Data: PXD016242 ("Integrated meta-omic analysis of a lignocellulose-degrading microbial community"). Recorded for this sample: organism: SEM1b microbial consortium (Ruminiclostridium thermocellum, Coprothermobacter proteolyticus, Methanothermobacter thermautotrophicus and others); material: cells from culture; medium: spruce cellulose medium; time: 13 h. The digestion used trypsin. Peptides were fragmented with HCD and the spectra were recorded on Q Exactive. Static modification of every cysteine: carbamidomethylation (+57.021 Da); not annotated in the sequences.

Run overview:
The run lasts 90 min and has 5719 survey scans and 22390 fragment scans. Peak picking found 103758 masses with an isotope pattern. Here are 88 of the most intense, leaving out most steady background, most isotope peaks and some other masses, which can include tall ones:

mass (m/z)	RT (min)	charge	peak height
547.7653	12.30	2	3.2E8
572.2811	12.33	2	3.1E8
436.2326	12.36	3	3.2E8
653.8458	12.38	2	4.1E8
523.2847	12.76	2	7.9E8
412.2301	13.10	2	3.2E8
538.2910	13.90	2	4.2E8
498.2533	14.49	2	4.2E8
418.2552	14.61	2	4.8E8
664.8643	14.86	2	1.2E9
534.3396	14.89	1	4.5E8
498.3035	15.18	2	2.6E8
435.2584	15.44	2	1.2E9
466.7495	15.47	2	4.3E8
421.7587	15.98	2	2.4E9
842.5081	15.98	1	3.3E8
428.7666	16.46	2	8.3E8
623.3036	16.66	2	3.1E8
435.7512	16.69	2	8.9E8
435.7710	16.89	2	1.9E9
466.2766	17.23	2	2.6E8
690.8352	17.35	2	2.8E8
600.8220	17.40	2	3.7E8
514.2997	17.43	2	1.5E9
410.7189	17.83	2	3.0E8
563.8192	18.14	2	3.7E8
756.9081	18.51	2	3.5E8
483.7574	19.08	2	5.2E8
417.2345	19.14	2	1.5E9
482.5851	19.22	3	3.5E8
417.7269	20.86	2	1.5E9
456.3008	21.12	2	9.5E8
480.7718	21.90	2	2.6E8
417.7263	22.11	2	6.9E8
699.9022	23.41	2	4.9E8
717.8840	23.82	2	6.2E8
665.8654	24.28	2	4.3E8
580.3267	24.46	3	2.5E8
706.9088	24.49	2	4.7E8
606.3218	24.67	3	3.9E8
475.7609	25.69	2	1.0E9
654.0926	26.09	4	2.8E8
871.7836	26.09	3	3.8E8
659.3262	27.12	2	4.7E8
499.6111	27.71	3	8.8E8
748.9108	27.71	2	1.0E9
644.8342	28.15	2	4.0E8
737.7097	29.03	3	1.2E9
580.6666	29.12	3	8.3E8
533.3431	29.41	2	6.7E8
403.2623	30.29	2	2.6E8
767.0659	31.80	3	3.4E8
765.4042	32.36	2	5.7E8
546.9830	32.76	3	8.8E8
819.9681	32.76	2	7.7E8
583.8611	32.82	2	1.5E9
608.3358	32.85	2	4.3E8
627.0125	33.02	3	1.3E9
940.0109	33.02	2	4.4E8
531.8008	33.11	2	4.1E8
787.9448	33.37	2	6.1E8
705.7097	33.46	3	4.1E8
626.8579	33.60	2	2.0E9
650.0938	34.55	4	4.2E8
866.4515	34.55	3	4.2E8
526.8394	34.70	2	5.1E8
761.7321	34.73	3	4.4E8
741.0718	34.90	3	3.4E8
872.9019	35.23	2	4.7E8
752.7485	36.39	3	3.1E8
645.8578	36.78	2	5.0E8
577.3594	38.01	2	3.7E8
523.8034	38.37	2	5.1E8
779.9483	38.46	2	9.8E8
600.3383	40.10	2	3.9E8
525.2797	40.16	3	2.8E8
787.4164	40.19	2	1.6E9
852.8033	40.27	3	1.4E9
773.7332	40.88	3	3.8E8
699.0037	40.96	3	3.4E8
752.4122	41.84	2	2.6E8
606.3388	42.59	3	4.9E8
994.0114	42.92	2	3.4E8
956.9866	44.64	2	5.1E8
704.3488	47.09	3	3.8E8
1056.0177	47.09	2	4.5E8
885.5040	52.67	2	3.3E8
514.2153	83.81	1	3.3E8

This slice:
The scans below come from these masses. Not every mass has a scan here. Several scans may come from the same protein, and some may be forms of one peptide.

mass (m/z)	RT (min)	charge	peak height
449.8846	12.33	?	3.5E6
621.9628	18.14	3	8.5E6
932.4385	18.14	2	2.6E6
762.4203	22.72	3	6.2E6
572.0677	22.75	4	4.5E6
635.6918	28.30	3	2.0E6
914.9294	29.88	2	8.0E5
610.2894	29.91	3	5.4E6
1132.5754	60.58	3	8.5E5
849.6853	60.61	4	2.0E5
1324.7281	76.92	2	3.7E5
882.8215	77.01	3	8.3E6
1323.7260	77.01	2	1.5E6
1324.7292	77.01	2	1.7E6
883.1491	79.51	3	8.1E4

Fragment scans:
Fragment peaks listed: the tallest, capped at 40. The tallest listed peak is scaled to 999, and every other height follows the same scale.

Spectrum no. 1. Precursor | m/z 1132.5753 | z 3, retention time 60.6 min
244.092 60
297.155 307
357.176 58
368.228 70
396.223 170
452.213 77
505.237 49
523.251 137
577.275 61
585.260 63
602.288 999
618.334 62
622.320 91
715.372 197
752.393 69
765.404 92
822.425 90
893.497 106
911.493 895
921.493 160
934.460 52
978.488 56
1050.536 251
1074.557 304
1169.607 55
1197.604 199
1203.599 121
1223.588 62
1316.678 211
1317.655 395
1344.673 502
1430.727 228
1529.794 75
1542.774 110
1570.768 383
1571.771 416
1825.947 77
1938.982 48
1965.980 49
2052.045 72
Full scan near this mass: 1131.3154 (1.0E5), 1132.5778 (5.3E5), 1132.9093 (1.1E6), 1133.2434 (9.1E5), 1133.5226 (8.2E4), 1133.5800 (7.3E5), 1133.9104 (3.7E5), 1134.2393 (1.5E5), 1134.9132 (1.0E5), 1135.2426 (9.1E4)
Assignment: RFNSLFGVEFFPEPQAVLNEYPVLPGTDGR
Match confidence: 0.99
Alternative assignments: none
Protein: Tryptophan--tRNA ligase (trpS, B5Y8P4, Coprothermobacter proteolyticus)
Peak identities: 244.092 (int NE), 297.155 (int PQA), 357.176 (int LNE), 396.223 (int PQAV), 452.213 (int PEPQ), 505.237 (y5), 523.251 (int VEFF), 585.260 (y6-NH3), 602.288 (y6), 618.334 (b5), 622.320 (int PEPQAV), 715.372 (y7), 765.404 (b6), 822.425 (b7), 893.497 (a8), 911.493 (y9), 921.493 (b8), 1050.536 (b9), 1074.557 (y10), 1169.607 (a10), 1197.604 (b10), 1203.599 (y11), 1316.678 (a11), 1344.673 (b11), 1430.727 (y13), 1529.794 (y14), 1542.774 (a13), 1570.768 (b13), 1571.771 (b13 iso1), 1825.947 (y17), 1965.980 (b17), 2052.045 (y19)

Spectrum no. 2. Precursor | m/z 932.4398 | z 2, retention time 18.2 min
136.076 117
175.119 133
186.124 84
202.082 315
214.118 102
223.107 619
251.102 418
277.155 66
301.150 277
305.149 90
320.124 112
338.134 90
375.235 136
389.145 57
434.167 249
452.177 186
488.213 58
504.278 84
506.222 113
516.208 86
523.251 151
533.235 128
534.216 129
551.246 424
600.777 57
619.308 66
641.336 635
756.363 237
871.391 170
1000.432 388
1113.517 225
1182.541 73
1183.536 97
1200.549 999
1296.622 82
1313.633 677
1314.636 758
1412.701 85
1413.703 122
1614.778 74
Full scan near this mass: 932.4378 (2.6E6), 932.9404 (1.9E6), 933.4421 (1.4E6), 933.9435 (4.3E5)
Assignment: SYSNVISIEDDHETVR
Match confidence: 0.99
Alternative assignments: none
Protein: Tryptophan--tRNA ligase (trpS, B5Y8P4, Coprothermobacter proteolyticus)
Peak identities: 136.076 (immonium Y), 175.119 (y1), 186.124 (int NV-CO), 202.082 (int SN), 214.118 (int NV), 223.107 (a2), 251.102 (b2), 301.150 (int SNV), 320.124 (b3-H2O), 338.134 (b3), 375.235 (y3), 434.167 (b4-H2O), 452.177 (b4), 504.278 (y4), 523.251 (a5), 533.235 (b5-H2O), 534.216 (b5-NH3), 551.246 (b5), 600.777 (y10++), 641.336 (y5), 756.363 (y6), 871.391 (y7), 1000.432 (y8), 1113.517 (y9), 1182.541 (y10-H2O), 1183.536 (y10-H2O iso1), 1200.549 (y10), 1313.633 (y11), 1314.636 (y11 iso1), 1412.701 (y12), 1413.703 (y12 iso1)

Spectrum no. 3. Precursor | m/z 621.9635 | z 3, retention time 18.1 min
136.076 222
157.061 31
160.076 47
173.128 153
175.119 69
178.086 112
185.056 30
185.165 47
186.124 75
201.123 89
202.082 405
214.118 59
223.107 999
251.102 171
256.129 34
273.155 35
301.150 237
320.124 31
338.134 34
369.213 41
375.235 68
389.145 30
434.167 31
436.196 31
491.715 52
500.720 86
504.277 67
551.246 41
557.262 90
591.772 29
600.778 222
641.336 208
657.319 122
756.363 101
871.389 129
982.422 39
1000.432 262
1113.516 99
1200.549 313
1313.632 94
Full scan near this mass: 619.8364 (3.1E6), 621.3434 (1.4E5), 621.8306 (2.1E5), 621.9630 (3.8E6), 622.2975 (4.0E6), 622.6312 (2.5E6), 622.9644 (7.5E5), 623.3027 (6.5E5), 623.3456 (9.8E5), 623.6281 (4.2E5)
Same neutral mass as scan 2, in a different charge state and at about the same time. Recurring here: scan 2's y5, y6, y7, y8, y9, y10, y10++ and y11.
Assignment: SYSNVISIEDDHETVR
Match confidence: 0.99
Alternative assignments: none
Protein: Tryptophan--tRNA ligase (trpS, B5Y8P4, Coprothermobacter proteolyticus)
Peak identities: 136.076 (immonium Y), 173.128 (int IS-CO), 175.119 (y1), 186.124 (int NV-CO), 201.123 (int IS), 202.082 (int SN), 214.118 (int NV), 223.107 (a2), 251.102 (b2), 301.150 (int SNV), 320.124 (b3-H2O), 338.134 (b3), 375.235 (y3), 434.167 (b4-H2O), 436.196 (y7++), 491.715 (y8-H2O++), 500.720 (y8++), 504.277 (y4), 551.246 (b5), 557.262 (y9++), 591.772 (y10-H2O++), 600.778 (y10++), 641.336 (y5), 657.319 (y11++), 756.363 (y6), 871.389 (y7), 982.422 (y8-H2O), 1000.432 (y8), 1113.516 (y9), 1200.549 (y10), 1313.632 (y11)

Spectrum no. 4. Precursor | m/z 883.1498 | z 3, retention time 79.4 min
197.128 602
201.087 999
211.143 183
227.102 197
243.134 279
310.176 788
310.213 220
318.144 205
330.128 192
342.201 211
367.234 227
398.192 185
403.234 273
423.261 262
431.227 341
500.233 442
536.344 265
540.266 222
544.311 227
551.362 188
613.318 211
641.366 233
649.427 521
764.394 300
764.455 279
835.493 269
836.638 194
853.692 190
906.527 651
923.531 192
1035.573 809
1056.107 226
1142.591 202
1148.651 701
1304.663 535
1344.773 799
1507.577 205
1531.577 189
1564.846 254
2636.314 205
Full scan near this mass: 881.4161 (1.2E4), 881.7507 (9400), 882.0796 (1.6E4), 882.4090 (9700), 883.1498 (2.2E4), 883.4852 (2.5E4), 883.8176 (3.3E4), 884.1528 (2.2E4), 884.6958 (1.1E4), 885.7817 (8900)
Assignment: AEEPLPYGLLGYPVLQ(+0.98)AADILLYK
Match confidence: 0.99
Alternative assignments: none
Protein: Tryptophan--tRNA ligase (trpS, B5Y8P4, Coprothermobacter proteolyticus)
Peak identities: 197.128 (int PV), 201.087 (b2), 211.143 (int PL), 227.102 (int EP), 243.134 (int LQ(+0.98)), 310.176 (y2), 310.213 (int PVL), 318.144 (int PYG), 330.128 (b3), 342.201 (int VLQ(+0.98)), 423.261 (y3), 431.227 (int LPYG), 536.344 (y4), 540.266 (b5), 544.311 (int PYGLL), 641.366 (int PLPYGL), 649.427 (y5), 764.455 (y6), 835.493 (y7), 906.527 (y8), 1035.573 (y9), 1148.651 (y10), 1344.773 (y12), 1564.846 (y14)

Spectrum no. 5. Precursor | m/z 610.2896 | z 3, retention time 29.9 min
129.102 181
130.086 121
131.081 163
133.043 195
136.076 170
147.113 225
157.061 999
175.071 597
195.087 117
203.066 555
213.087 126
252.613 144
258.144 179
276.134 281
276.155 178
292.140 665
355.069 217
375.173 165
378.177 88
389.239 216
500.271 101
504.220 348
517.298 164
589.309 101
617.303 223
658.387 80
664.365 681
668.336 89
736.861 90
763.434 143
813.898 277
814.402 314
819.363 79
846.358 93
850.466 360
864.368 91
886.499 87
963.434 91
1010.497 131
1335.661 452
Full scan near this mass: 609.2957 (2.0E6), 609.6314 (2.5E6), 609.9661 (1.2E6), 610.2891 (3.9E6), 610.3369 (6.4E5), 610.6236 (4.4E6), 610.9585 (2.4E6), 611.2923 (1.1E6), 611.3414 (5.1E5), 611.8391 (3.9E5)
Assignment: SDPGHPDICSVFQLEK
Match confidence: 0.99
Alternative assignments: none
Protein: Tryptophan--tRNA ligase (trpS, B5Y8P4, Coprothermobacter proteolyticus)
Peak identities: 129.102 (y1-H2O), 130.086 (y1-NH3), 133.043 (immonium C(cam)), 147.113 (y1), 175.071 (a2), 195.087 (int GH), 203.066 (b2), 213.087 (int DP), 258.144 (y2-H2O), 276.134 (int FQ), 276.155 (y2), 292.140 (int PGH), 389.239 (y3), 500.271 (y4-NH3), 504.220 (int PGHPD), 517.298 (y4), 617.303 (int PGHPDI), 664.365 (y5), 668.336 (y11++), 736.861 (y12++), 763.434 (y6), 813.898 (y14++), 814.402 (y14++ iso1), 819.363 (b8), 850.466 (y7), 1010.497 (y8), 1335.661 (y11)

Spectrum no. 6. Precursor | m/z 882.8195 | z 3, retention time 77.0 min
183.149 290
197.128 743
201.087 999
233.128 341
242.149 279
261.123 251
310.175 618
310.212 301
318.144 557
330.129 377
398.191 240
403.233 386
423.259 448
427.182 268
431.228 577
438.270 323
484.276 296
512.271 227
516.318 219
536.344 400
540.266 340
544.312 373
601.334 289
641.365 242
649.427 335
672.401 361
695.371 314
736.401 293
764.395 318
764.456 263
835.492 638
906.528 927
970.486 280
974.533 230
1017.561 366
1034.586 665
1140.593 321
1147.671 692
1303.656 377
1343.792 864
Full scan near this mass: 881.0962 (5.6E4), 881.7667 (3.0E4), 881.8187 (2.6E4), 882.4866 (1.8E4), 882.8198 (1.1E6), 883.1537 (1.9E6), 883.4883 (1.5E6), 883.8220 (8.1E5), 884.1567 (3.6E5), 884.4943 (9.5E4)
Relative to scan 4, the neutral mass is about 0.99 Da lighter. The peaks in common include that scan's b5, y2, y3, y4, y5, y6, y7 and y8. Shifted by that mass: that scan's y9 to 1034.586, y10 to 1147.671, y12 to 1343.792.
Assignment: AEEPLPYGLLGYPVLQAADILLYK
Match confidence: 0.99
Alternative assignments: none
Protein: Tryptophan--tRNA ligase (trpS, B5Y8P4, Coprothermobacter proteolyticus)
Peak identities: 197.128 (int PV), 201.087 (b2), 233.128 (int PY-CO), 242.149 (int LQ), 261.123 (int PY), 310.175 (y2), 310.212 (int PVL), 318.144 (int PYG), 330.129 (b3), 423.259 (y3), 427.182 (b4), 431.228 (int LPYG), 438.270 (int PVLQ), 512.271 (a5), 536.344 (y4), 540.266 (b5), 544.312 (int PYGLL), 601.334 (int PYGLLG), 641.365 (int PLPYGL), 649.427 (y5), 672.401 (y12++), 764.456 (y6), 835.492 (y7), 906.528 (y8), 970.486 (b9), 1017.561 (y9-NH3), 1034.586 (y9), 1140.593 (b11), 1147.671 (y10), 1303.656 (b12), 1343.792 (y12)

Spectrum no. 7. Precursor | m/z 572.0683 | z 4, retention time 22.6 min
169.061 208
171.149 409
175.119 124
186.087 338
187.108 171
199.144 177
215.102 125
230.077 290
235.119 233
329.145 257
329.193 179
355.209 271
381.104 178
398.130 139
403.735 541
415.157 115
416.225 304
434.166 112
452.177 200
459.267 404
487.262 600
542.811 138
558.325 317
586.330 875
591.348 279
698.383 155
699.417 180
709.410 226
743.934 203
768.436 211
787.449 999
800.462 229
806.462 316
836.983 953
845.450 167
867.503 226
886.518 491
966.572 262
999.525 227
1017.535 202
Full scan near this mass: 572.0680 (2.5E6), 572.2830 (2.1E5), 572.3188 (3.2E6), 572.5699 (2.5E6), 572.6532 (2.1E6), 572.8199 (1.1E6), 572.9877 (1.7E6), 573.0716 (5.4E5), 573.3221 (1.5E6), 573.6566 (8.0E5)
Assignment: ANNDVVVSGIRPTGVPHLGNLR
Match confidence: 0.99
Alternative assignments: none
Protein: Tryptophan--tRNA ligase (trpS, B5Y8P4, Coprothermobacter proteolyticus)
Peak identities: 169.061 (b2-NH3), 171.149 (int VV-CO), 175.119 (y1), 186.087 (b2), 187.108 (int VS), 199.144 (int VV), 215.102 (int DV), 230.077 (int ND), 235.119 (int PH), 329.145 (int NDV), 355.209 (y6++), 398.130 (b4-NH3), 403.735 (y7++), 415.157 (b4), 459.267 (y4), 558.325 (y16+++), 591.348 (y17+++), 709.410 (y6), 743.934 (y14++), 787.449 (y15++), 806.462 (y7), 836.983 (y16++), 886.518 (y17++), 999.525 (b20++)

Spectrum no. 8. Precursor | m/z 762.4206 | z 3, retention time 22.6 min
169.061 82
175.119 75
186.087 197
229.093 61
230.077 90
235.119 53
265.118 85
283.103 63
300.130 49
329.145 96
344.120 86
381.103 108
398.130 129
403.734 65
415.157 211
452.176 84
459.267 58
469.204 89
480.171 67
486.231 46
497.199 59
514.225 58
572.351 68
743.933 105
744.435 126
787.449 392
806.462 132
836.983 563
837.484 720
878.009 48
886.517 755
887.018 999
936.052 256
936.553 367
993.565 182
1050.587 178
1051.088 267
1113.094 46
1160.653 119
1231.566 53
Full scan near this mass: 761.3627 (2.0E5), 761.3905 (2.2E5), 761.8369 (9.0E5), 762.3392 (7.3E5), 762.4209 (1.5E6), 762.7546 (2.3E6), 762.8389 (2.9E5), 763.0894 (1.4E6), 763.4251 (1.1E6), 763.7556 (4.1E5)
Same neutral mass as scan 7, in a different charge state and at about the same time. The peaks in common include that scan's y1, y4, y7, y7++, y14++, y15++, y16++ and y17++.
Assignment: ANNDVVVSGIRPTGVPHLGNLR
Match confidence: 0.99
Alternative assignments: none
Protein: Tryptophan--tRNA ligase (trpS, B5Y8P4, Coprothermobacter proteolyticus)
Peak identities: 169.061 (b2-NH3), 175.119 (y1), 186.087 (b2), 229.093 (int NN), 230.077 (int ND), 235.119 (int PH), 283.103 (b3-NH3), 300.130 (b3), 329.145 (int NDV), 344.120 (int NND), 398.130 (b4-NH3), 403.734 (y7++), 415.157 (b4), 459.267 (y4), 486.231 (a5), 497.199 (b5-NH3), 514.225 (b5), 572.351 (y5), 743.933 (y14++), 744.435 (y14++ iso1), 787.449 (y15++), 806.462 (y7), 836.983 (y16++), 837.484 (y16++ iso1), 878.009 (y17-NH3++), 886.517 (y17++), 887.018 (y17++ iso1), 936.052 (y18++), 936.553 (y18++ iso1), 993.565 (y19++), 1050.587 (y20++), 1051.088 (y20++ iso1), 1160.653 (y11)

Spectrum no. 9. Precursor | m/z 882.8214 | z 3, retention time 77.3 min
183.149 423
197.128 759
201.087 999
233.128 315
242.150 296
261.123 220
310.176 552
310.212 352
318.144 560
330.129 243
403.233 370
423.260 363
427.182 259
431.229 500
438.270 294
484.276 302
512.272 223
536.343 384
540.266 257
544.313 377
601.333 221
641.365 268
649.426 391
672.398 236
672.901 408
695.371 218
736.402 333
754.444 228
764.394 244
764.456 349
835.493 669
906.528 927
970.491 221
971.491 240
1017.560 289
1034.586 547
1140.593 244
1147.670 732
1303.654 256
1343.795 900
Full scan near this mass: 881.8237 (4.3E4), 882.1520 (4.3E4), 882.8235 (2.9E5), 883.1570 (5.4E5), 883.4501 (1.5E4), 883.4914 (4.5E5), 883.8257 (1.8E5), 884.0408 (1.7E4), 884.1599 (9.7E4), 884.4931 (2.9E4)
Same precursor as scan 6 and at about the same time. Shared peaks include that scan's y5, y6, y7, y8, y9, y10, y12 and y12++.
Assignment: AEEPLPYGLLGYPVLQAADILLYK
Match confidence: 0.99
Alternative assignments: none
Protein: Tryptophan--tRNA ligase (trpS, B5Y8P4, Coprothermobacter proteolyticus)
Peak identities: 197.128 (int PV), 201.087 (b2), 233.128 (int PY-CO), 242.150 (int LQ), 261.123 (int PY), 310.176 (y2), 310.212 (int PVL), 318.144 (int PYG), 330.129 (b3), 423.260 (y3), 427.182 (b4), 431.229 (int LPYG), 438.270 (int PVLQ), 512.272 (a5), 536.343 (y4), 540.266 (b5), 544.313 (int PYGLL), 601.333 (int PYGLLG), 641.365 (int PLPYGL), 649.426 (y5), 672.398 (y12++), 764.456 (y6), 835.493 (y7), 906.528 (y8), 970.491 (b9), 971.491 (b9 iso1), 1017.560 (y9-NH3), 1034.586 (y9), 1140.593 (b11), 1147.670 (y10), 1303.654 (b12), 1343.795 (y12)

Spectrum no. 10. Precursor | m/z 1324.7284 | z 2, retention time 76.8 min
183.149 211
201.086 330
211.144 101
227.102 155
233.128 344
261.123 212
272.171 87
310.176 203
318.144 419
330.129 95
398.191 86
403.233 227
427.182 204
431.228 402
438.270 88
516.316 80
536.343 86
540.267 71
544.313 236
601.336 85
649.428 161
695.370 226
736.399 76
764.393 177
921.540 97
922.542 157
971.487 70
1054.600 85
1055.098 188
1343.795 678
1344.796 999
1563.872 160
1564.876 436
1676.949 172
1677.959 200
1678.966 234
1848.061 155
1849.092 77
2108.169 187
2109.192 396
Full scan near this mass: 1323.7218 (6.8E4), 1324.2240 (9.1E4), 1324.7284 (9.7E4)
Assignment: AEEPLPYGLLGYPVLQ(+0.98)AADILLYK selected as M+1
Match confidence: 0.50
Alternative assignments: AEEPLPYGLLGYPVLQAADILLYK selected as M+2 (0.40)
The extra dalton could be deamidation or an isotope peak.
Protein: Tryptophan--tRNA ligase (trpS, B5Y8P4, Coprothermobacter proteolyticus)
Peak identities for the first candidate: 201.086 (b2), 310.176 (y2), 318.144 (int PYG), 330.129 (b3), 427.182 (b4), 431.228 (int LPYG), 536.343 (y4), 540.267 (b5), 544.313 (int PYGLL), 601.336 (int PYGLLG), 649.428 (y5), 1054.600 (y19++), 1055.098 (y19++ iso1), 1344.796 (y12), 1564.876 (y14), 1677.959 (y15), 1678.966 (y15 iso1), 1848.061 (y17), 2108.169 (y19)

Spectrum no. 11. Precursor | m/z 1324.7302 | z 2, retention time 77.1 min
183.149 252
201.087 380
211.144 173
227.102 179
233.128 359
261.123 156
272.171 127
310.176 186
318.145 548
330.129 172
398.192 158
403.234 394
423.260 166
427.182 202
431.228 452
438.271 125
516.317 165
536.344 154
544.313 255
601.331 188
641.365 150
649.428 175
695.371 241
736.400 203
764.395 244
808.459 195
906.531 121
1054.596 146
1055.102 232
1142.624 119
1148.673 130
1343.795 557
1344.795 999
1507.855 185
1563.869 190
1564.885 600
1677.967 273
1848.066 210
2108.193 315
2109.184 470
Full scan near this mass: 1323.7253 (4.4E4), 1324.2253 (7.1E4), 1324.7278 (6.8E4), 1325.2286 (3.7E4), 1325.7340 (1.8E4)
Assignment: AEEPLPYGLLGYPVLQ(+0.98)AADILLYK selected as M+1
Match confidence: 0.90
Alternative assignments: none
Protein: Tryptophan--tRNA ligase (trpS, B5Y8P4, Coprothermobacter proteolyticus)
Peak identities: 183.149 (int PL-CO), 201.087 (b2), 211.144 (int PL), 227.102 (int EP), 233.128 (int PY-CO), 261.123 (int PY), 310.176 (y2), 318.145 (int PYG), 330.129 (b3), 423.260 (y3), 427.182 (b4), 431.228 (int LPYG), 536.344 (y4), 544.313 (int PYGLL), 641.365 (int PLPYGL), 649.428 (y5), 906.531 (y8), 1054.596 (y19++), 1055.102 (y19++ iso1), 1148.673 (y10), 1344.795 (y12), 1507.855 (y13), 1564.885 (y14), 1677.967 (y15), 1848.066 (y17), 2108.193 (y19), 2109.184 (y19 iso1)

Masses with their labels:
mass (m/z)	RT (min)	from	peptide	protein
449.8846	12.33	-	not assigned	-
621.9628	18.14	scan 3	SYSNVISIEDDHETVR	trpS
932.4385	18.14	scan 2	SYSNVISIEDDHETVR	trpS
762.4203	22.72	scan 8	ANNDVVVSGIRPTGVPHLGNLR	trpS
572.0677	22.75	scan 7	ANNDVVVSGIRPTGVPHLGNLR	trpS
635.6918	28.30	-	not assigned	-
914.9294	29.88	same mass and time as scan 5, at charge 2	SDPGHPDICSVFQLEK	trpS
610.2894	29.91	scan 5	SDPGHPDICSVFQLEK	trpS
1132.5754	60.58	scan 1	RFNSLFGVEFFPEPQAVLNEYPVLPGTDGR	trpS
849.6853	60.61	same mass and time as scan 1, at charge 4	RFNSLFGVEFFPEPQAVLNEYPVLPGTDGR	trpS
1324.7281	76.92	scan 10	AEEPLPYGLLGYPVLQ(+0.98)AADILLYK selected as M+1 (uncertain)	trpS
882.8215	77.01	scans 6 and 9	AEEPLPYGLLGYPVLQAADILLYK	trpS
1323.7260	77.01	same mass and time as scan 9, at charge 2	AEEPLPYGLLGYPVLQAADILLYK	trpS
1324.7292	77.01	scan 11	AEEPLPYGLLGYPVLQ(+0.98)AADILLYK selected as M+1	trpS
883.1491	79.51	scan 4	AEEPLPYGLLGYPVLQ(+0.98)AADILLYK	trpS

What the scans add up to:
- Scans 1, 2, 3, 4, 5, 6, 7, 8, 9, 10 and 11: 5 peptides of Tryptophan--tRNA ligase (trpS, B5Y8P4, Coprothermobacter proteolyticus). These scans cover residues 2-23, 118-141, 164-193, 198-213 and 229-244 of its 326 residues.